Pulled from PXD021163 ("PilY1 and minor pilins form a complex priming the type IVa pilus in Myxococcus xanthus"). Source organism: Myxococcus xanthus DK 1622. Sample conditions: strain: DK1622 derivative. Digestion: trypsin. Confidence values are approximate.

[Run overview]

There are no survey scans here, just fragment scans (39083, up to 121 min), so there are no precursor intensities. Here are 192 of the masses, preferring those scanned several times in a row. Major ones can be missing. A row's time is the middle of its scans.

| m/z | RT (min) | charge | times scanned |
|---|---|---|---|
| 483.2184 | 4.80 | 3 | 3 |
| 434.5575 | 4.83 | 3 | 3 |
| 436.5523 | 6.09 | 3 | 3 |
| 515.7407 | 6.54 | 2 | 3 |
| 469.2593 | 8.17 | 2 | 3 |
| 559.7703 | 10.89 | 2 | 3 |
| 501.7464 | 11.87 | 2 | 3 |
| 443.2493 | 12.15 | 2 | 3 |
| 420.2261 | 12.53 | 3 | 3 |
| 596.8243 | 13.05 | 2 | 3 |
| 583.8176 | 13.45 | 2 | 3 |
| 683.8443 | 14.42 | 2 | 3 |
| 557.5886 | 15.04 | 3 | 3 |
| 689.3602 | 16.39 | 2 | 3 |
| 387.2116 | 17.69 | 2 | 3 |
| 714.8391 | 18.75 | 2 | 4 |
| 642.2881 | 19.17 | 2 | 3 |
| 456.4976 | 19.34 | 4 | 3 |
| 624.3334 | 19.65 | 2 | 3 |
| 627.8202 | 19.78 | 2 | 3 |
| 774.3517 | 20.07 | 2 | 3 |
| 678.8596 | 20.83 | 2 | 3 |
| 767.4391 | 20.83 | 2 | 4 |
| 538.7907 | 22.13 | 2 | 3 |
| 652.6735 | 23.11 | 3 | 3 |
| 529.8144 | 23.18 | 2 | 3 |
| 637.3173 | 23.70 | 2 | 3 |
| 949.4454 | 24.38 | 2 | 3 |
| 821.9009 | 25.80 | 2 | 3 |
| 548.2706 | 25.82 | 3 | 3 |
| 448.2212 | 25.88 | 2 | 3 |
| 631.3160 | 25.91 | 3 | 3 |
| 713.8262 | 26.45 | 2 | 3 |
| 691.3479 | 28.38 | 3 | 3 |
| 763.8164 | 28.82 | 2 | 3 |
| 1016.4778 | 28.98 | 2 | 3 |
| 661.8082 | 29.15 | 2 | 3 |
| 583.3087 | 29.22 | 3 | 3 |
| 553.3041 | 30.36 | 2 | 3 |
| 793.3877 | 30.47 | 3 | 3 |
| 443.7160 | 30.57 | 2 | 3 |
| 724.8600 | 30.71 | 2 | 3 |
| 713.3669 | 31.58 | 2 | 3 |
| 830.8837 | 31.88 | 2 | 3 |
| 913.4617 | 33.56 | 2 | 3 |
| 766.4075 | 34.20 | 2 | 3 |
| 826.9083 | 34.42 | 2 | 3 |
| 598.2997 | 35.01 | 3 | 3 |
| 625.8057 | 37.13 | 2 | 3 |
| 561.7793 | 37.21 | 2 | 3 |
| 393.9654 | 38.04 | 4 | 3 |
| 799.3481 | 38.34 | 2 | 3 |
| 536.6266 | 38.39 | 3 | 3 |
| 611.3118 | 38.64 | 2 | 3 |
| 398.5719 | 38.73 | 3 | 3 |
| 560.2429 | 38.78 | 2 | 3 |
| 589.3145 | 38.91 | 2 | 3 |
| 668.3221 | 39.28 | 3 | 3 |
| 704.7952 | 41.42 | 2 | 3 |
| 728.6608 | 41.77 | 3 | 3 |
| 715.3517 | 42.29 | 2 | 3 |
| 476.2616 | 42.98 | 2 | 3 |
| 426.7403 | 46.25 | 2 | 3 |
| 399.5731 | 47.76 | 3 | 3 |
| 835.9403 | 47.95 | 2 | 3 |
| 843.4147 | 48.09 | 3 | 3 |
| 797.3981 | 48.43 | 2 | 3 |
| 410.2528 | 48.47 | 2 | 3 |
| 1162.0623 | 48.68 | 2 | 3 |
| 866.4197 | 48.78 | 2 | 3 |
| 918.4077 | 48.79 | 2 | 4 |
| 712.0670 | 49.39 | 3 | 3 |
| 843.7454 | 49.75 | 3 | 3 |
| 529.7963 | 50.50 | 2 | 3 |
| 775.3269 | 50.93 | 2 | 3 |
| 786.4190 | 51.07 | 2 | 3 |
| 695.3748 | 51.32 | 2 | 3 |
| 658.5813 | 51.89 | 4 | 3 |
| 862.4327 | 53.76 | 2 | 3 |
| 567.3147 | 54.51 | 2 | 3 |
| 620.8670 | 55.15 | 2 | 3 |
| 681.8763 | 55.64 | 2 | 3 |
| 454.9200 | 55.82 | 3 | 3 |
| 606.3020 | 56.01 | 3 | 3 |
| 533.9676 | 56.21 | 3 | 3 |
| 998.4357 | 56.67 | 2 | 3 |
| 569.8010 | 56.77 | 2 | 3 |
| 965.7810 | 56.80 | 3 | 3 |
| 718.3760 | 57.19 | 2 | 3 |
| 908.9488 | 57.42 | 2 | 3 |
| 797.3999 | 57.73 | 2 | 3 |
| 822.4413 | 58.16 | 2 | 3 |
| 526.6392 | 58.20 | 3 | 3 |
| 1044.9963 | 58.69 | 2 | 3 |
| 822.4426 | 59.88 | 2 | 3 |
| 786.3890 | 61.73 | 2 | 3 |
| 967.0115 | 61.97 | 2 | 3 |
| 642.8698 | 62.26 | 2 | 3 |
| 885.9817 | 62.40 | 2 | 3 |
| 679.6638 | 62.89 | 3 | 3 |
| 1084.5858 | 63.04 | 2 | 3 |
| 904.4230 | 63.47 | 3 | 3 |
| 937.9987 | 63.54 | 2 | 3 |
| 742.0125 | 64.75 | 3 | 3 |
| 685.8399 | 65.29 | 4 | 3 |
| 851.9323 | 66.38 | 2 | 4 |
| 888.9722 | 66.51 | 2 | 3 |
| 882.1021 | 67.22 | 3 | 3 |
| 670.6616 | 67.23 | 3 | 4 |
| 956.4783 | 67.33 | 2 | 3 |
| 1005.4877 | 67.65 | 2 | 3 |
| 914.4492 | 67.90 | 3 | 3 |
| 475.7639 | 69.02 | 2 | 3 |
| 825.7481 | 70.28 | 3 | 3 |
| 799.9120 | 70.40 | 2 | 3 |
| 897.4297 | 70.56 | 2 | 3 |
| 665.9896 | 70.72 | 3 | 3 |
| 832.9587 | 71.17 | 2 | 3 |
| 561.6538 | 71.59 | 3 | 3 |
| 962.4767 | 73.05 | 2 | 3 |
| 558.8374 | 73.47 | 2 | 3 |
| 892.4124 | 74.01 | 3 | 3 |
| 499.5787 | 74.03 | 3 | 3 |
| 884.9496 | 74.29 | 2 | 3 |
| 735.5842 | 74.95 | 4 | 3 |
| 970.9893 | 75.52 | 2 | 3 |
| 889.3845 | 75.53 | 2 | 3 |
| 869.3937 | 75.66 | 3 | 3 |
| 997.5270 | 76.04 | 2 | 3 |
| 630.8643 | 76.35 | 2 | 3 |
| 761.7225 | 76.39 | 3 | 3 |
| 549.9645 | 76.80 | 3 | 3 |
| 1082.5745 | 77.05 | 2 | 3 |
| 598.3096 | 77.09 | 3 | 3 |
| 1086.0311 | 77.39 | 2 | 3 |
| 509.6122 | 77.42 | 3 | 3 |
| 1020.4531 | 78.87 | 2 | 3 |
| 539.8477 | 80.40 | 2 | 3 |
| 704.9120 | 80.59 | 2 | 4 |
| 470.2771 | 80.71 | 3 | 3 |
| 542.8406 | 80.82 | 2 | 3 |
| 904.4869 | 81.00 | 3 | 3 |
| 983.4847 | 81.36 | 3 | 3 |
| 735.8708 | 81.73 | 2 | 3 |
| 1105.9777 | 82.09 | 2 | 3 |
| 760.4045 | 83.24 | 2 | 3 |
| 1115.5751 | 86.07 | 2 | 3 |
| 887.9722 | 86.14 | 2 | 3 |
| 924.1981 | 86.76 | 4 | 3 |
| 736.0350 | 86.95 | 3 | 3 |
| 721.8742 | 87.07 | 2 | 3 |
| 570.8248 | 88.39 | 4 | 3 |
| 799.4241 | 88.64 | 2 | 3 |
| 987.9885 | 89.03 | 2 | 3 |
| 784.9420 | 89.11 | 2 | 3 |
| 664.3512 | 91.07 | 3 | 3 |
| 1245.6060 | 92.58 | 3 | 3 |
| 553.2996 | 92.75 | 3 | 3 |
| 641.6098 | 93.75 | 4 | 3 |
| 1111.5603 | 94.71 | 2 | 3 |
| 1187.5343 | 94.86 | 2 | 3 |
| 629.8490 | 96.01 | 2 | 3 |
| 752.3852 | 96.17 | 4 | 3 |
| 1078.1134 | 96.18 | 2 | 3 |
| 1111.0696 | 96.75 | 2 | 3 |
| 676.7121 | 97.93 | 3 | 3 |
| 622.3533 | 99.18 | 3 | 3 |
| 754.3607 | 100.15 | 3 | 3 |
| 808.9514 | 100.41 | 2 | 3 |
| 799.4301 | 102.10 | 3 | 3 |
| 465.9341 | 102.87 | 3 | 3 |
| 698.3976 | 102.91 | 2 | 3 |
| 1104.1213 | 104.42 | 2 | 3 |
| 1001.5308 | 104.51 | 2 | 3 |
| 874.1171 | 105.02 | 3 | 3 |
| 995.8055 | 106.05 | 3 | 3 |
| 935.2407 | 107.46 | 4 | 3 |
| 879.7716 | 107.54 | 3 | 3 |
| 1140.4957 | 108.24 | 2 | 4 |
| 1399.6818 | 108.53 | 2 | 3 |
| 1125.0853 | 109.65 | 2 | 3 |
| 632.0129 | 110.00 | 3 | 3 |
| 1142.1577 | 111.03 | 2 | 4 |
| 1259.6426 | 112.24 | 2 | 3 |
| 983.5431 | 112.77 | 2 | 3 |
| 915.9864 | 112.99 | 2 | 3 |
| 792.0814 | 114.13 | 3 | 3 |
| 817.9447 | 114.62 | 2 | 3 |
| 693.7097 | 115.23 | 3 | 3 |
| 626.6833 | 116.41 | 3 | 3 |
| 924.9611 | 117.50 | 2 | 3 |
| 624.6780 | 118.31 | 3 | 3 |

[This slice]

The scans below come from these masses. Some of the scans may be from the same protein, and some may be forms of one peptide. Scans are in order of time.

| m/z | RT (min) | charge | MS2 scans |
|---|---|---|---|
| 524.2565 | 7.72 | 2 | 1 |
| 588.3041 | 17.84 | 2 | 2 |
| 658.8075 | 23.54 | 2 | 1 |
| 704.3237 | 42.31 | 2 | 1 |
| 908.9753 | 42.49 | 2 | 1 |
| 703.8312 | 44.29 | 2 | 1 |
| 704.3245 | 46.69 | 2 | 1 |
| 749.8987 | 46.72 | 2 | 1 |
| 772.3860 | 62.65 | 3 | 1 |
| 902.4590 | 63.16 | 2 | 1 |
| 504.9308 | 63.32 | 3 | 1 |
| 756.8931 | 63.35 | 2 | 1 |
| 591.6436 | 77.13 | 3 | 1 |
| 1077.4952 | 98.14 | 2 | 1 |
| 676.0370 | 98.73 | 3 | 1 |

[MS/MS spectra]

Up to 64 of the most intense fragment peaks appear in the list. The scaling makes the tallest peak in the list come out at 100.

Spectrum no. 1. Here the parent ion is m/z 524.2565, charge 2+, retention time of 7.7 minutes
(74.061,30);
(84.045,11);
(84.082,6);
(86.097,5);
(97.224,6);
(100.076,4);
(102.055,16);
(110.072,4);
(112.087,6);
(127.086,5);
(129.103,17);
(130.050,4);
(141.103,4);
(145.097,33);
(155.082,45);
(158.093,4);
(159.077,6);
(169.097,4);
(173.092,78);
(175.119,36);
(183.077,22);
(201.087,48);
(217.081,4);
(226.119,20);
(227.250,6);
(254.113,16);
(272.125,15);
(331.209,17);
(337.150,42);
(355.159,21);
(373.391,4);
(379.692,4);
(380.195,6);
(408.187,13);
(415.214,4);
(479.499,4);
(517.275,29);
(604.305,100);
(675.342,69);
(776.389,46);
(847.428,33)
Fragment matches: {"y1": 175.12, "y3": 331.21, "y5": 517.28, "y6": 604.31, "y7": 675.34, "y8": 776.39, "y9": 847.43, "b2": 201.09, "b3": 272.13, "y1-NH3": 158.09, "y8-H2O^2+": 379.69, "y9-H2O^2+": 415.21, "b2-H2O": 183.08, "b3-H2O": 254.11, "b4-H2O": 355.16, "a1": 102.06, "a2": 173.09, "int. AS": 159.08, "Imm-T": 74.06, "Imm-E-H2O": 84.05, "Imm-R-NH3": 112.09}
What it could be:
* EAATASGEGVR: near certain, 99%
Protein: Methyl-accepting chemotaxis protein (MXAN_6962, Q1CWZ6)

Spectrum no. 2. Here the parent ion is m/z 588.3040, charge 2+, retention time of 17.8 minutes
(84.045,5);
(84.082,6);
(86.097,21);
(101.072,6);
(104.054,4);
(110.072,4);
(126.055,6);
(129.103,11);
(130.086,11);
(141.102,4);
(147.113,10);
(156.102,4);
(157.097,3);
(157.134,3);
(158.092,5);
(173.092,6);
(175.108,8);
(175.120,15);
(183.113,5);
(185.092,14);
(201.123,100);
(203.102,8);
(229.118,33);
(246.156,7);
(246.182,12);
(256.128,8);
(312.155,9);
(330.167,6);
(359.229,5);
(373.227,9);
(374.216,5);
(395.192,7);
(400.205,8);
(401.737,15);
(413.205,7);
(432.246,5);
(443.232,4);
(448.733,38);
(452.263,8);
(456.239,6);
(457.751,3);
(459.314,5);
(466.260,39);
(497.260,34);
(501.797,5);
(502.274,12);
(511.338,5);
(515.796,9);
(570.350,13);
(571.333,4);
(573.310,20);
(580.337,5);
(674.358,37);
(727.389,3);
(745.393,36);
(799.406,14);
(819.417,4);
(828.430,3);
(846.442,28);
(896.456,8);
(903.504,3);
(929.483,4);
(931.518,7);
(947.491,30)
Fragment matches: {"y1": 175.12, "y2": 246.16, "y3": 374.22, "y4": 502.27, "y5": 573.31, "y6": 674.36, "y7": 745.39, "y8": 846.44, "y9": 947.49, "b2": 229.12, "b3": 330.17, "y1-NH3": 158.09, "y7-H2O": 727.39, "y8-H2O": 828.43, "y9-H2O": 929.48, "b3-H2O": 312.16, "b4-H2O": 413.21, "a2": 201.12, "int. TA": 173.09, "int. TT-CO": 175.11, "int. TT-H2O": 185.09, "int. TT": 203.10, "Imm-Q-NH3": 84.05, "Imm-L/I": 86.10, "Imm-Q": 101.07}
What it could be:
* DITTATAQQAR: near certain, 99%
Protein: Methyl-accepting chemotaxis protein (MXAN_6962, Q1CWZ6)

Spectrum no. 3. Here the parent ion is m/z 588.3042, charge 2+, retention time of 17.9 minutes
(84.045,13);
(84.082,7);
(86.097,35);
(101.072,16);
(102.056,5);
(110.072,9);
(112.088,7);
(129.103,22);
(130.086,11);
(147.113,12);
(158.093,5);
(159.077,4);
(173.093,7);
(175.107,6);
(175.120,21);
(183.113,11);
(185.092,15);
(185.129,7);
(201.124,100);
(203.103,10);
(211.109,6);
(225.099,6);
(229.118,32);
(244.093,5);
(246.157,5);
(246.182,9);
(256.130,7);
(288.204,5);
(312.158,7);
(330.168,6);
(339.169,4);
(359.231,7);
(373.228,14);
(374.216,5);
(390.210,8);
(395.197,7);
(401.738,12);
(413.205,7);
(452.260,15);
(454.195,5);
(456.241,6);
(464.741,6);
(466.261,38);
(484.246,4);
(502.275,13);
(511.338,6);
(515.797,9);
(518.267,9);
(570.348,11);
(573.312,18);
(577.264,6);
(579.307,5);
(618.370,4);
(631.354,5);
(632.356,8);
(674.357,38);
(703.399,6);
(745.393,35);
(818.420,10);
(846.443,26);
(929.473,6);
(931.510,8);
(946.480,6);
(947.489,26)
The same precursor as scan 2 and at about the same time. Shared peaks include scan 2's y2, y3, y4, y5, y6, y7, y8 and y9.
Fragment matches: {"y1": 175.12, "y2": 246.16, "y3": 374.22, "y4": 502.28, "y5": 573.31, "y6": 674.36, "y7": 745.39, "y8": 846.44, "y9": 947.49, "b2": 229.12, "b3": 330.17, "y1-NH3": 158.09, "y9-H2O": 929.47, "b2-H2O": 211.11, "b3-H2O": 312.16, "b4-H2O": 413.21, "b5-H2O": 484.25, "a2": 201.12, "precursor-H2O^2+": 579.31, "int. TA": 173.09, "int. TT-CO": 175.11, "int. TT-H2O": 185.09, "int. TT": 203.10, "Imm-Q-NH3": 84.05, "Imm-L/I": 86.10, "Imm-Q": 101.07, "Imm-R-NH3": 112.09}
What it could be:
* DITTATAQQAR: near certain, 99%
Protein: Methyl-accepting chemotaxis protein (MXAN_6962, Q1CWZ6)

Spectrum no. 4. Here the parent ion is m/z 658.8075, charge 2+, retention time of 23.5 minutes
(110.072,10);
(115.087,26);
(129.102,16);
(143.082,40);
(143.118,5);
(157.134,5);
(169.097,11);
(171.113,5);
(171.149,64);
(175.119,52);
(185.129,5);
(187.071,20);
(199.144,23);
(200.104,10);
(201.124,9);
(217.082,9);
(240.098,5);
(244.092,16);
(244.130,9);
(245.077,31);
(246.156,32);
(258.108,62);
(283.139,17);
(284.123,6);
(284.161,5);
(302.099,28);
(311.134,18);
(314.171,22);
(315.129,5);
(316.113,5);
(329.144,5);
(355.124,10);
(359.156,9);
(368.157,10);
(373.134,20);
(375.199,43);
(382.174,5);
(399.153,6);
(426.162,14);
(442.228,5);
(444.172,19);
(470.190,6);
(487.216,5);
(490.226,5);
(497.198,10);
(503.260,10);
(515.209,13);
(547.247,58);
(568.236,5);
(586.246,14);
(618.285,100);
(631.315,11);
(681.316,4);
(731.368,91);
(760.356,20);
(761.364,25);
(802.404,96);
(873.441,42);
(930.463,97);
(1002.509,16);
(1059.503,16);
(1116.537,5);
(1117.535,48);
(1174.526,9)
Fragment matches: {"y1": 175.12, "y3": 375.20, "y4": 490.23, "y5": 547.25, "y6": 618.29, "y7": 731.37, "y8": 802.40, "y9": 873.44, "y10": 930.46, "y11": 1059.50, "y12": 1174.53, "b2": 143.08, "b3": 258.11, "b5": 444.17, "b6": 515.21, "b7": 586.25, "b3-H2O": 240.10, "b5-H2O": 426.16, "b6-H2O": 497.20, "b7-H2O": 568.24, "b8-H2O": 681.32, "a2": 115.09, "a6": 487.22, "int. AL-CO": 157.13, "int. AL": 185.13, "int. AD": 187.07, "int. GAA": 200.10, "int. DE-CO": 217.08, "int. AGD": 244.09, "int. DE": 245.08, "int. DEG": 302.10, "int. AGDA": 315.13, "int. ADE": 316.11, "int. EGAA": 329.14, "int. ADEG": 373.13}
What it could be:
* AADEGAALAGDAER: near certain, 99%
Protein: Methyl-accepting chemotaxis protein (MXAN_6962, Q1CWZ6)
Likely interfering peptide: VVDAGIEQGEAAR (2+), giving b2 199.14, y2 246.16, b3 314.17, b5 442.23, y5 503.26, y6 631.32, y7 760.36

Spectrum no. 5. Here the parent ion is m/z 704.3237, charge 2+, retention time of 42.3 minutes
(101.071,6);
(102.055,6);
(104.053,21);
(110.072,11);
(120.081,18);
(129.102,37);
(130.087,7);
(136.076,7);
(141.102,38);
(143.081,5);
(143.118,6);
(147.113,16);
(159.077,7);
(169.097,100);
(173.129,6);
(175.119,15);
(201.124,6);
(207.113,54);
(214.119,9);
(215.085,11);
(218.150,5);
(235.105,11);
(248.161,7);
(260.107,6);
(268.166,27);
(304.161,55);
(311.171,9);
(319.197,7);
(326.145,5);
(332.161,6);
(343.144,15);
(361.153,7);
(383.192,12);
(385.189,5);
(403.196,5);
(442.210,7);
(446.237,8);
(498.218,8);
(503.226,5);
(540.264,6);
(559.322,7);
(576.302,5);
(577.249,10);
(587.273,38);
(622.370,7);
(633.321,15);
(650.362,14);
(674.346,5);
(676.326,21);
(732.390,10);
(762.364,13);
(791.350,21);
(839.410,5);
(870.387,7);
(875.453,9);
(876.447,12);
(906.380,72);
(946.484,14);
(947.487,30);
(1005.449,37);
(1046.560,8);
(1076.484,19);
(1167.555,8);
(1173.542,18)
Fragment matches: {"y1": 175.12, "y2": 304.16, "y6": 676.33, "y7": 791.35, "y8": 906.38, "y9": 1005.45, "y9^2+": 503.23, "y10": 1076.48, "y11": 1173.54, "y11^2+": 587.27, "b2": 235.11, "b3": 332.16, "b4": 403.20, "b4-H2O": 385.19, "a2": 207.11, "int. PA-CO": 141.10, "int. TG": 159.08, "int. PA": 169.10, "int. VT-CO": 173.13, "int. VT": 201.12, "int. PAV": 268.17, "int. PAVN(+0.98)": 383.19, "int. PAVN(+0.98)D": 498.22, "Imm-E": 102.06, "Imm-F": 120.08}
What it could be:
* SFPAVN(+0.98)DVTGDER: near certain, 99%
Protein: TIGR04563 family protein (MXAN_4361, Q1D489)

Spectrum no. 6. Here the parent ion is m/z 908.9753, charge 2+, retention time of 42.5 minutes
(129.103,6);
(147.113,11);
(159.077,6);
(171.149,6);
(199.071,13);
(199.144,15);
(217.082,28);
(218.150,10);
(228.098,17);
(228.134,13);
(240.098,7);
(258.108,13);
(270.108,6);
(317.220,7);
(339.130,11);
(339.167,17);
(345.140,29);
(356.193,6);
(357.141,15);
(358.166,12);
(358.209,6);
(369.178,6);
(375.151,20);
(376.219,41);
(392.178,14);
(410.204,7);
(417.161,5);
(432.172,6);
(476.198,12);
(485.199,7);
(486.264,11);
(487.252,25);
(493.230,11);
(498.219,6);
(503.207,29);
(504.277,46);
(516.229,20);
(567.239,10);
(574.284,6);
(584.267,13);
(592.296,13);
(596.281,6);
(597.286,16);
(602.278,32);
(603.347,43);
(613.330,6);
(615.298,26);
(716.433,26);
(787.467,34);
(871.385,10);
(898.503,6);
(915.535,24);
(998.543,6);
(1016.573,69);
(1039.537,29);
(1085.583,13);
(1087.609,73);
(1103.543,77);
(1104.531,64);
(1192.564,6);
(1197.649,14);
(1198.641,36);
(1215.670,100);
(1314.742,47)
Fragment matches: {"y1": 147.11, "y2": 218.15, "y4": 376.22, "y5": 504.28, "y6": 603.35, "y7": 716.43, "y8": 787.47, "y9": 915.54, "y10": 1016.57, "y11": 1087.61, "y12": 1215.67, "y13": 1314.74, "b2": 159.08, "b4": 375.15, "b5": 503.21, "b6": 602.28, "y1-H2O": 129.10, "y4-H2O": 358.21, "y5-H2O": 486.26, "y5-NH3": 487.25, "y9-NH3": 898.50, "y12-H2O": 1197.65, "y12-NH3": 1198.64, "b3-H2O": 228.10, "b4-H2O": 357.14, "b5-H2O": 485.20, "b6-H2O": 584.27, "a6": 574.28, "int. SE-H2O": 199.07, "int. SE": 217.08, "int. QV": 228.13, "int. EQ-H2O": 240.10, "int. EQ": 258.11, "int. SEQ": 345.14, "int. QVQ": 356.19, "int. SSEQ": 432.17}
What it could be:
* ASSEQVQATQALVQGTAK: near certain, 99%
Protein: Methyl-accepting chemotaxis protein (MXAN_6962, Q1CWZ6)

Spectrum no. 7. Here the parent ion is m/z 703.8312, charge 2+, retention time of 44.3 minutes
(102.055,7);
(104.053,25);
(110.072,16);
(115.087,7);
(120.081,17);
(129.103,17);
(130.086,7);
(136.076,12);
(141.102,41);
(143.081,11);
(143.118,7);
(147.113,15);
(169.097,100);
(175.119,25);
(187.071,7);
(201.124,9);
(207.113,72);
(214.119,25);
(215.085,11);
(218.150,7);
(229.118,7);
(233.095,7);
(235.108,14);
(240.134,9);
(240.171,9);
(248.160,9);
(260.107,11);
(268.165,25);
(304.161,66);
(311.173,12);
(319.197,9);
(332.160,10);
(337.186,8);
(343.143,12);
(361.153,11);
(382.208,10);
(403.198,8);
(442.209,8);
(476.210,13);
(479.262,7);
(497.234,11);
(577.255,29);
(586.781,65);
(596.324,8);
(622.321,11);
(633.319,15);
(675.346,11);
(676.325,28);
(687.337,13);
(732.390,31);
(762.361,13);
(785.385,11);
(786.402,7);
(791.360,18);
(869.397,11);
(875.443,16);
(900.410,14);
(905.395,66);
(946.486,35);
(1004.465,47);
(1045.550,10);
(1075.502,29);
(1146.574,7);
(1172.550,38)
Compared with scan 5, this peptide measures about 0.99 Da lighter. Shared peaks include that scan's b2, b3, b4, y1, y2, y6 and y7. Shifted by that mass, divided by the ion's charge: scan 5's y8 to 905.40, y9 to 1004.47, y10 to 1075.50, y11 to 1172.55, y11^2+ to 586.78.
Fragment matches: {"y1": 175.12, "y2": 304.16, "y4": 476.21, "y5": 577.26, "y6": 676.33, "y7": 791.36, "y8": 905.40, "y9": 1004.47, "y10": 1075.50, "y11": 1172.55, "y11^2+": 586.78, "b2": 235.11, "b3": 332.16, "b4": 403.20, "a2": 207.11, "int. PA-CO": 141.10, "int. PA": 169.10, "int. VT": 201.12, "int. VN": 214.12, "int. PAV": 268.17, "int. PAVN": 382.21, "int. PAVND": 497.23, "Imm-E": 102.06, "Imm-F": 120.08}
What it could be:
* SFPAVNDVTGDER: near certain, 99%
Protein: TIGR04563 family protein (MXAN_4361, Q1D489)

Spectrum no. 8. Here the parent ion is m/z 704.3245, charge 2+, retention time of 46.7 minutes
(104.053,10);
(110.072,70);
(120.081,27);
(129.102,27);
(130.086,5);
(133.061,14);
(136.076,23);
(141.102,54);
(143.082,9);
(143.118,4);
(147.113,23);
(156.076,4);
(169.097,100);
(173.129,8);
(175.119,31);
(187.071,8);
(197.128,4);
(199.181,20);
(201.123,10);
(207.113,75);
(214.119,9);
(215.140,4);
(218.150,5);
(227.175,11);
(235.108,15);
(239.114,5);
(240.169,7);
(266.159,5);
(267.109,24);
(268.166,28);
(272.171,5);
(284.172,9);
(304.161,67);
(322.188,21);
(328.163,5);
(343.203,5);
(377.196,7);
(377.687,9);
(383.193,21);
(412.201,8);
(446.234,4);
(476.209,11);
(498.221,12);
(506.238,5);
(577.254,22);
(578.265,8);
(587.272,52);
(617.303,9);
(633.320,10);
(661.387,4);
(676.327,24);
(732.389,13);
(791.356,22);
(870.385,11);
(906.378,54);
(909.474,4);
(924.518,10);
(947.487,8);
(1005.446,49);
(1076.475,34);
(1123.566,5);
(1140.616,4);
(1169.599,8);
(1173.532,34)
Same precursor as scan 5, but 4 min later. Shared peaks include that scan's y2, y6, y7, y8, y9, y10, y11 and y11^2+.
Fragment matches: {"y1": 175.12, "y2": 304.16, "y4": 476.21, "y5": 577.25, "y6": 676.33, "y7": 791.36, "y8": 906.38, "y9": 1005.45, "y10": 1076.48, "y11": 1173.53, "y11^2+": 587.27, "b2": 235.11, "y11-H2O^2+": 578.27, "a2": 207.11, "int. PA-CO": 141.10, "int. PA": 169.10, "int. VT-CO": 173.13, "int. VT": 201.12, "int. PAV": 268.17, "int. PAVN(+0.98)": 383.19, "int. PAVN(+0.98)D": 498.22, "Imm-F": 120.08}
What it could be:
* SFPAVN(+0.98)DVTGDER: near certain, 99%
Protein: TIGR04563 family protein (MXAN_4361, Q1D489)

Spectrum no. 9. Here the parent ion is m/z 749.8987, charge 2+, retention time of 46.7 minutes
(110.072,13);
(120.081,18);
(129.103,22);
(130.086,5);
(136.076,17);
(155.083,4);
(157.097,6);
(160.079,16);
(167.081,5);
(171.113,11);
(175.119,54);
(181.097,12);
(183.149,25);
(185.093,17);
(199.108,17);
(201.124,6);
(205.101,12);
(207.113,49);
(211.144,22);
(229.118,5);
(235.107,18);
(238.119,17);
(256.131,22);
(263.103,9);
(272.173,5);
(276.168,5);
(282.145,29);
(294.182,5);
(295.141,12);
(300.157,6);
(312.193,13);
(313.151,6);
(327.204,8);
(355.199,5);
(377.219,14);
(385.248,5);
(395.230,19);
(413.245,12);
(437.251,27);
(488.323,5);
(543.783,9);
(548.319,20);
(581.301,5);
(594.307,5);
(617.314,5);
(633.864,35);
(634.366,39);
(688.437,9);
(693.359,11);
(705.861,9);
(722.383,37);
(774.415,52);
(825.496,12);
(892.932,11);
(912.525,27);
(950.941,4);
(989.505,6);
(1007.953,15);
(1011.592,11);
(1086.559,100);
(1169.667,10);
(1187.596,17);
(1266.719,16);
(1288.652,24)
Fragment matches: {"y1": 175.12, "y4": 548.32, "y6": 774.42, "y8": 989.51, "y9": 1086.56, "y9^2+": 543.78, "y10": 1187.60, "y10^2+": 594.31, "y11": 1288.65, "y12^2+": 693.36, "b2": 211.14, "b3": 312.19, "b3-H2O": 294.18, "b4-H2O": 395.23, "a2": 183.15, "int. PTT-H2O": 282.15, "int. PSQ-H2O": 295.14, "int. PTT": 300.16, "int. PSQ": 313.15, "Imm-Y": 136.08}
What it could be:
* LPTTPSQPEPYLR: near certain, 99%
Protein: Peptidase M48 domain-containing protein (MXAN_0307, Q1DFI6)

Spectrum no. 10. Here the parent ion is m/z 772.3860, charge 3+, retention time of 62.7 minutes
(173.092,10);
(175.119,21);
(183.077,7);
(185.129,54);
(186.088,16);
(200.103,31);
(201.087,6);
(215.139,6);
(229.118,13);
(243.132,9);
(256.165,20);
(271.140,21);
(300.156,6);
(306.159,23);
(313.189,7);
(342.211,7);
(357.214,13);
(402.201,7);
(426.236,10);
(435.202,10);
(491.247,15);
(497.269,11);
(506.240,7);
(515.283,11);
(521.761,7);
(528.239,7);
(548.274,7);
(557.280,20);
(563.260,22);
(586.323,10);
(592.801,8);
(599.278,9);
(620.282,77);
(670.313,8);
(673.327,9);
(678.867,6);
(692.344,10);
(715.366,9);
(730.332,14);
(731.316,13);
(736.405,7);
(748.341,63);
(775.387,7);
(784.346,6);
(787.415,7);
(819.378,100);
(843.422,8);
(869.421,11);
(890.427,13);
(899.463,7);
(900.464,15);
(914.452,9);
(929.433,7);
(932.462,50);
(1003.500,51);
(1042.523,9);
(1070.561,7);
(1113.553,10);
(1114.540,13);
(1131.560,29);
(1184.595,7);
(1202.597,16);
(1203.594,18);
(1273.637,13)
Fragment matches: {"y1": 175.12, "y2": 306.16, "y3": 435.20, "y4": 506.24, "y5": 563.26, "y6": 620.28, "y7": 748.34, "y8": 819.38, "y9": 932.46, "y10": 1003.50, "y11": 1131.56, "y12": 1202.60, "y13": 1273.64, "b2": 185.13, "b3": 256.17, "b4": 357.21, "b6": 515.28, "b7": 586.32, "b8": 715.37, "b9": 843.42, "b10": 914.45, "b11": 1042.52, "b12": 1113.55, "b13": 1184.60, "y7-H2O": 730.33, "y7-NH3": 731.32, "y11-NH3": 1114.54, "y11-H2O^2+": 557.28, "y12-H2O^2+": 592.80, "y14-H2O^2+": 692.34, "b5-H2O": 426.24, "b6-H2O": 497.27, "int. AT": 173.09, "int. AE-H2O": 183.08, "int. QG": 186.09, "int. QA": 200.10, "int. AE": 201.09, "int. AQA": 271.14, "int. QAL": 313.19, "y12 M+1": 1203.59}
What it could be:
* AIATSAAEQAQAAQALAQGGAEMR: near certain, 99%
Protein: Methyl-accepting chemotaxis protein (MXAN_6962, Q1CWZ6)

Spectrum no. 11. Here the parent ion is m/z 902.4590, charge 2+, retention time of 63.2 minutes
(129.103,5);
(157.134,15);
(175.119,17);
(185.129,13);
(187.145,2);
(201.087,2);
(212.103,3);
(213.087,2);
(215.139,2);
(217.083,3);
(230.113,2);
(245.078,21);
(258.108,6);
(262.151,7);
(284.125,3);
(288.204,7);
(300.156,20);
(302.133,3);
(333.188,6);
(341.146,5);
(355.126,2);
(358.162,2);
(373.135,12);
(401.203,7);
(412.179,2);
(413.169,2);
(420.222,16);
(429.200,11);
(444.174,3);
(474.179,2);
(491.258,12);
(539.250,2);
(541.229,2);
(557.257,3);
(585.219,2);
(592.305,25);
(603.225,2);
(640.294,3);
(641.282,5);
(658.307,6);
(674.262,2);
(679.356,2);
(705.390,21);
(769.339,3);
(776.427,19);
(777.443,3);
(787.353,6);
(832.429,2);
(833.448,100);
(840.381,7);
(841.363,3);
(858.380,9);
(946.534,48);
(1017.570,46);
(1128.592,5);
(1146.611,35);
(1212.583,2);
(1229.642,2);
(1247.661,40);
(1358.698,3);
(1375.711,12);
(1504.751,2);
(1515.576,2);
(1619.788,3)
Fragment matches: {"y1": 175.12, "y2": 262.15, "y3": 333.19, "y4": 420.22, "y5": 491.26, "y6": 592.31, "y7": 705.39, "y8": 776.43, "y9": 833.45, "y10": 946.53, "y11": 1017.57, "y12": 1146.61, "y13": 1247.66, "y14": 1375.71, "y15": 1504.75, "y16": 1619.79, "b2": 185.13, "b3": 300.16, "b4": 429.20, "b5": 557.26, "b6": 658.31, "b7": 787.35, "b8": 858.38, "y12-H2O": 1128.59, "y13-H2O": 1229.64, "y14-NH3": 1358.70, "y14-H2O^2+": 679.36, "b5-H2O": 539.25, "b6-H2O": 640.29, "b6-NH3": 641.28, "b7-H2O": 769.34, "b8-H2O": 840.38, "b8-NH3": 841.36, "a2": 157.13, "a4": 401.20, "int. LT-CO": 187.15, "int. EA": 201.09, "int. QT-H2O": 212.10, "int. LT": 215.14, "int. DE-CO": 217.08, "int. QT": 230.11, "int. DE": 245.08, "int. EQ": 258.11, "int. TEA-H2O": 284.13, "int. TEA": 302.13, "int. DEQ-H2O": 355.13, "int. LDE": 358.16, "int. DEQ": 373.14}
What it could be:
* ALDEQTEALGALTASASR: near certain, 99%
Protein: Methyl-accepting chemotaxis protein (MXAN_6962, Q1CWZ6)

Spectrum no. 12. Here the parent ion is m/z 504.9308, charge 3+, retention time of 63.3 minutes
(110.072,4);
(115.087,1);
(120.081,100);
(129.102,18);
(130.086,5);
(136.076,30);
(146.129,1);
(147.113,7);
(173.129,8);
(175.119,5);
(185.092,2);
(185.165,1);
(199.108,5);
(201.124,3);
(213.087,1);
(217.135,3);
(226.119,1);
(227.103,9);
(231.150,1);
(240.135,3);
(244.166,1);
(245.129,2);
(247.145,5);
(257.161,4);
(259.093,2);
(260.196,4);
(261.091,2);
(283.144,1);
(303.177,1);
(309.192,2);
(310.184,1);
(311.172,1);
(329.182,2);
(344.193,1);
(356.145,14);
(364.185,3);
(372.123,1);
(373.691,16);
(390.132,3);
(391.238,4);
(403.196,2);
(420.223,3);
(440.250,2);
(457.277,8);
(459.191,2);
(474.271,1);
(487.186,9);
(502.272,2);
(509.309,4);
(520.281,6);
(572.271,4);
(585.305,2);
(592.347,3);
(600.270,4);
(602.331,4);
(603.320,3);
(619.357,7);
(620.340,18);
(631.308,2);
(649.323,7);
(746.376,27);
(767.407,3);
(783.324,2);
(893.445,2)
Fragment matches: {"y1": 147.11, "y2": 260.20, "y3": 391.24, "y4": 520.28, "y5": 649.32, "y6": 746.38, "y6^2+": 373.69, "y7": 893.45, "y9^2+": 585.31, "b2": 257.16, "b3": 344.19, "b4": 457.28, "b5": 620.34, "b6": 767.41, "y1-H2O": 129.10, "y1-NH3": 130.09, "y4-H2O": 502.27, "y5-H2O": 631.31, "b2-NH3": 240.14, "b2-H2O^2+": 120.08, "b4-NH3": 440.25, "b5-H2O": 602.33, "a5": 592.35, "int. SL-CO": 173.13, "int. PE-CO": 199.11, "int. SL": 201.12, "int. FP-CO": 217.14, "int. PE": 227.10, "int. FP": 245.13, "int. EE": 259.09, "int. EM": 261.09, "int. QSL-H2O": 311.17, "int. QSL": 329.18, "int. PEE": 356.15, "int. SLY": 364.19, "int. EEM-H2O": 372.12, "int. EEM": 390.13, "int. PEEM": 487.19, "int. PEEML": 600.27, "Imm-Y": 136.08}
What it could be:
* KQSLYFPEEMLK: near certain, 99%
Protein: TIGR04563 family protein (MXAN_4361, Q1D489)

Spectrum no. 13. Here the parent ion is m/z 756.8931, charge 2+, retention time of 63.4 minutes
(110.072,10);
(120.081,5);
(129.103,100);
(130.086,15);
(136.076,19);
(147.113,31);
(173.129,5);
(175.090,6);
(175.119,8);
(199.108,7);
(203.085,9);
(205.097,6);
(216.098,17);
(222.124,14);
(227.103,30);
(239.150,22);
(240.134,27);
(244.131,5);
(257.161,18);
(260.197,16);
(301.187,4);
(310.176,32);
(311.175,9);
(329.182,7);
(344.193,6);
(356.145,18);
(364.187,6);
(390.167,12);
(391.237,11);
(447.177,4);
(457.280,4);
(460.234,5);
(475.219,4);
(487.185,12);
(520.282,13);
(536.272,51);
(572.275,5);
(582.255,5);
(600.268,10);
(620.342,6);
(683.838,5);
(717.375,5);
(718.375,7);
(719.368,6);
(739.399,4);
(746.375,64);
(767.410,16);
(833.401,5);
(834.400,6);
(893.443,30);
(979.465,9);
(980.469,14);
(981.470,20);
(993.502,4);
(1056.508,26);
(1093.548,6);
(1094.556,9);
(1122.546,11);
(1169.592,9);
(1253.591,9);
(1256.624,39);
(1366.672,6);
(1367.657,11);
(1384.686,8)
The same neutral mass as scan 12, at another charge and at about the same time. Shared peaks include that scan's b5, b6, y1, y2, y3, y4, y6 and y7.
Fragment matches: {"y1": 147.11, "y2": 260.20, "y3": 391.24, "y4": 520.28, "y6": 746.38, "y7": 893.44, "y8": 1056.51, "y9": 1169.59, "y10": 1256.62, "y11": 1384.69, "b2": 257.16, "b3": 344.19, "b4": 457.28, "b5": 620.34, "b6": 767.41, "b8": 993.50, "b9": 1122.55, "b10": 1253.59, "b11": 1366.67, "b11^2+": 683.84, "y1-H2O": 129.10, "y1-NH3": 130.09, "y11-NH3": 1367.66, "b2-H2O": 239.15, "b2-NH3": 240.13, "a9": 1094.56, "int. PE-CO": 199.11, "int. QS": 216.10, "int. PE": 227.10, "int. QSL": 329.18, "int. PEE": 356.15, "int. SLY": 364.19, "int. PEEM": 487.19, "int. PEEML": 600.27, "Imm-F": 120.08, "Imm-Y": 136.08}
What it could be:
* KQSLYFPEEMLK: near certain, 99%
Protein: TIGR04563 family protein (MXAN_4361, Q1D489)

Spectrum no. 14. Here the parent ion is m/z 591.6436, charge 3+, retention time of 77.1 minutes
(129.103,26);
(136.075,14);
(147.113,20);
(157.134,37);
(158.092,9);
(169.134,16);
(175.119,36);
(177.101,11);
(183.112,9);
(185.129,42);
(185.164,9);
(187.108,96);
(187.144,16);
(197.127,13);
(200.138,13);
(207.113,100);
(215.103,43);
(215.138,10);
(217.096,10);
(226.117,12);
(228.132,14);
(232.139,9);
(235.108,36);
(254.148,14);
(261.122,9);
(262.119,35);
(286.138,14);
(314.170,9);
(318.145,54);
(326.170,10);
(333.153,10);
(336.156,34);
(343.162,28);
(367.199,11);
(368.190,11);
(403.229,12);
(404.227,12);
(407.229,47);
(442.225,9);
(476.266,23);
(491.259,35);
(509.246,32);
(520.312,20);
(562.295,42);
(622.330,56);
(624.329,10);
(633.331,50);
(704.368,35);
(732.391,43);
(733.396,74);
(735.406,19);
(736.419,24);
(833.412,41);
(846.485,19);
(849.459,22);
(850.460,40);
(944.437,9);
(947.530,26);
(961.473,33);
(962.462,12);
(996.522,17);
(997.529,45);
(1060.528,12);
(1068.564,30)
Fragment matches: {"y1": 175.12, "y3": 404.23, "y4": 491.26, "y5": 562.30, "y6": 633.33, "y7": 704.37, "y8": 833.41, "y9": 961.47, "y10": 1060.53, "b2": 215.10, "b3": 286.14, "b4": 343.16, "b5": 442.23, "y1-NH3": 158.09, "y9-NH3": 944.44, "a2": 187.11}
What it could be:
* DVAGVGTLVQEAAASTQR: near certain, 99%
Protein: Methyl-accepting chemotaxis protein (MXAN_6962, Q1CWZ6)
Likely interfering peptide: SFTLPDLPYK (2+), giving y1 147.11, b2 235.11, b3 336.16, y3 407.23, y4 520.31, y6 732.39

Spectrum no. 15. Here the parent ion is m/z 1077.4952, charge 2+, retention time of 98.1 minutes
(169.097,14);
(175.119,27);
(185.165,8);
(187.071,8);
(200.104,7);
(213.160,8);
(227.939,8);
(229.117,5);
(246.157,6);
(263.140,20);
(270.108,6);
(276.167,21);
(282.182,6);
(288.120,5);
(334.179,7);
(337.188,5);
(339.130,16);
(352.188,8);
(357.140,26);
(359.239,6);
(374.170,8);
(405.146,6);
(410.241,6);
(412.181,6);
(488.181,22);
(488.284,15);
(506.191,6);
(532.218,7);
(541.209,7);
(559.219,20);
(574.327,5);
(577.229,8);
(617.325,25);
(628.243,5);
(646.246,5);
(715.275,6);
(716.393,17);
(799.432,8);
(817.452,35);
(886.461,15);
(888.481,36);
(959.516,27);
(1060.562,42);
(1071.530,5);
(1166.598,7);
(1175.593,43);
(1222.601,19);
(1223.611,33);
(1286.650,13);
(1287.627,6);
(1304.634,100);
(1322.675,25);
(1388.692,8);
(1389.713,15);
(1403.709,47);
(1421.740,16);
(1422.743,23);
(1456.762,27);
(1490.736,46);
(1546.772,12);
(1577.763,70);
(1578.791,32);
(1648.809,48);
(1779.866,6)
Fragment matches: {"y1": 175.12, "y2": 246.16, "y3": 359.24, "y4": 488.28, "y5": 617.33, "y6": 716.39, "y7": 817.45, "y8": 888.48, "y9": 959.52, "y10": 1060.56, "y11": 1175.59, "y12": 1304.63, "y13": 1403.71, "y14": 1490.74, "y15": 1577.76, "y16": 1648.81, "y17": 1779.87, "b2": 187.07, "b3": 288.12, "b5": 506.19, "b6": 577.23, "y7-H2O": 799.43, "b3-H2O": 270.11, "b4-H2O": 357.14, "b5-H2O": 488.18, "b6-H2O": 559.22, "b7-H2O": 646.25, "int. VE": 229.12}
What it could be:
* DATSMASSVEDTAATVEELAR: near certain, 99%
Protein: Methyl-accepting chemotaxis protein (MXAN_6962, Q1CWZ6)

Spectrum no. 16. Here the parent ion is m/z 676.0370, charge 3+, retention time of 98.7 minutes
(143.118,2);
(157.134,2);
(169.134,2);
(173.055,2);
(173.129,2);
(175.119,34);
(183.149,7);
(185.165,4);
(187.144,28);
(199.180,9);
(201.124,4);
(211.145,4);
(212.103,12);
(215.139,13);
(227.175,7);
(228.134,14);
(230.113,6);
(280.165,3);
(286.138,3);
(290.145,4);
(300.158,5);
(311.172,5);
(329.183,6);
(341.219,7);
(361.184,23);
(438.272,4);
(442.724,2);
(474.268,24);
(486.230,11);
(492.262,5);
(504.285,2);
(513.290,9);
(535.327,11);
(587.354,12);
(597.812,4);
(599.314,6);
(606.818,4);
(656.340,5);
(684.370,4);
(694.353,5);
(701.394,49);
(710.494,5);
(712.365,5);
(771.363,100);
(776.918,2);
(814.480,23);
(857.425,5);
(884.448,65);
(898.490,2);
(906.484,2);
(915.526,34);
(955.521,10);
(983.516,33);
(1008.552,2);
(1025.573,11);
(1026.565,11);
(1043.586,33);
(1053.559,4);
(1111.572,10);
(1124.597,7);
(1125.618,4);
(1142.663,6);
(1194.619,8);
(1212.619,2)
Fragment matches: {"y1": 175.12, "y2": 290.15, "y3": 361.18, "y4": 474.27, "y5": 587.35, "y6": 701.39, "y7": 814.48, "y8": 915.53, "y9": 1043.59, "y10": 1142.66, "b4": 486.23, "b5": 599.31, "b5^2+": 300.16, "b6": 656.34, "b7": 771.36, "b8": 884.45, "b8^2+": 442.72, "b9": 983.52, "b9^2+": 492.26, "b10": 1111.57, "b11": 1212.62, "b11^2+": 606.82, "b14^2+": 776.92, "y6-NH3": 684.37, "y8-NH3": 898.49, "y9-H2O": 1025.57, "y9-NH3": 1026.57, "y9-H2O^2+": 513.29, "y10-NH3": 1125.62, "b11-H2O": 1194.62, "b11-H2O^2+": 597.81, "a9": 955.52, "int. GD": 173.06, "int. TI-CO": 187.14, "int. LI-CO": 199.18, "int. QT-H2O": 212.10, "int. TI": 215.14, "int. LI": 227.18, "int. VQ": 228.13, "int. QT": 230.11, "int. IGD": 286.14, "int. VQT-H2O": 311.17, "int. VQT": 329.18, "int. IVQ": 341.22}
What it could be:
* RAEEIGDIVQTINLIADR: toss-up, 50%
* RAEEIGDIVQTINLLADR: toss-up, 50%
The I/L forms fit the peaks equally well.
Protein: Methyl-accepting chemotaxis protein (MXAN_6962, Q1CWZ6)

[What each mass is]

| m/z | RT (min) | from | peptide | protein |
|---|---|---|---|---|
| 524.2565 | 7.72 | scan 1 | EAATASGEGVR | Methyl-accepting chemotaxis protein (Q1CWZ6) |
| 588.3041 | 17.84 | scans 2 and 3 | DITTATAQQAR | Methyl-accepting chemotaxis protein (Q1CWZ6) |
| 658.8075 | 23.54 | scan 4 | AADEGAALAGDAER | Methyl-accepting chemotaxis protein (Q1CWZ6) |
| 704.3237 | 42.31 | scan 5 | SFPAVN(+0.98)DVTGDER | TIGR04563 family protein (Q1D489) |
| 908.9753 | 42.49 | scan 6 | ASSEQVQATQALVQGTAK | Methyl-accepting chemotaxis protein (Q1CWZ6) |
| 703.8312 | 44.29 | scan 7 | SFPAVNDVTGDER | TIGR04563 family protein (Q1D489) |
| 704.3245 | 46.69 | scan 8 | SFPAVN(+0.98)DVTGDER | TIGR04563 family protein (Q1D489) |
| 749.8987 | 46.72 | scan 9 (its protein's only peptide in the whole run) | LPTTPSQPEPYLR | Peptidase M48 domain-containing protein (Q1DFI6) (rests on one peptide) |
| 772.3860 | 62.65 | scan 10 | AIATSAAEQAQAAQALAQGGAEMR | Methyl-accepting chemotaxis protein (Q1CWZ6) |
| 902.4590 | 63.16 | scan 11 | ALDEQTEALGALTASASR | Methyl-accepting chemotaxis protein (Q1CWZ6) |
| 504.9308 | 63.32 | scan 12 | KQSLYFPEEMLK | TIGR04563 family protein (Q1D489) |
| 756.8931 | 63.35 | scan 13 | KQSLYFPEEMLK | TIGR04563 family protein (Q1D489) |
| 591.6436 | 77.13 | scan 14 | DVAGVGTLVQEAAASTQR | Methyl-accepting chemotaxis protein (Q1CWZ6) |
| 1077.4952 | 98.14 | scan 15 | DATSMASSVEDTAATVEELAR | Methyl-accepting chemotaxis protein (Q1CWZ6) |
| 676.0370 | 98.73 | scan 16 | RAEEIGDIVQTINLIADR (I or L uncertain) | Methyl-accepting chemotaxis protein (Q1CWZ6) |

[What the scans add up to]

- Scans 1, 2, 3, 4, 6, 10, 11, 14, 15 and 16: 9 peptides of Methyl-accepting chemotaxis protein (MXAN_6962, Q1CWZ6). These scans cover residues 199-219, 360-377, 433-457, 479-496, 503-526, 598-615, 703-720 and 755-765 of its 821 residues.
- Scans 5, 7, 8, 12 and 13: 2 peptides of TIGR04563 family protein (MXAN_4361, Q1D489). These scans cover residues 59-70 and 100-112 of its 118 residues.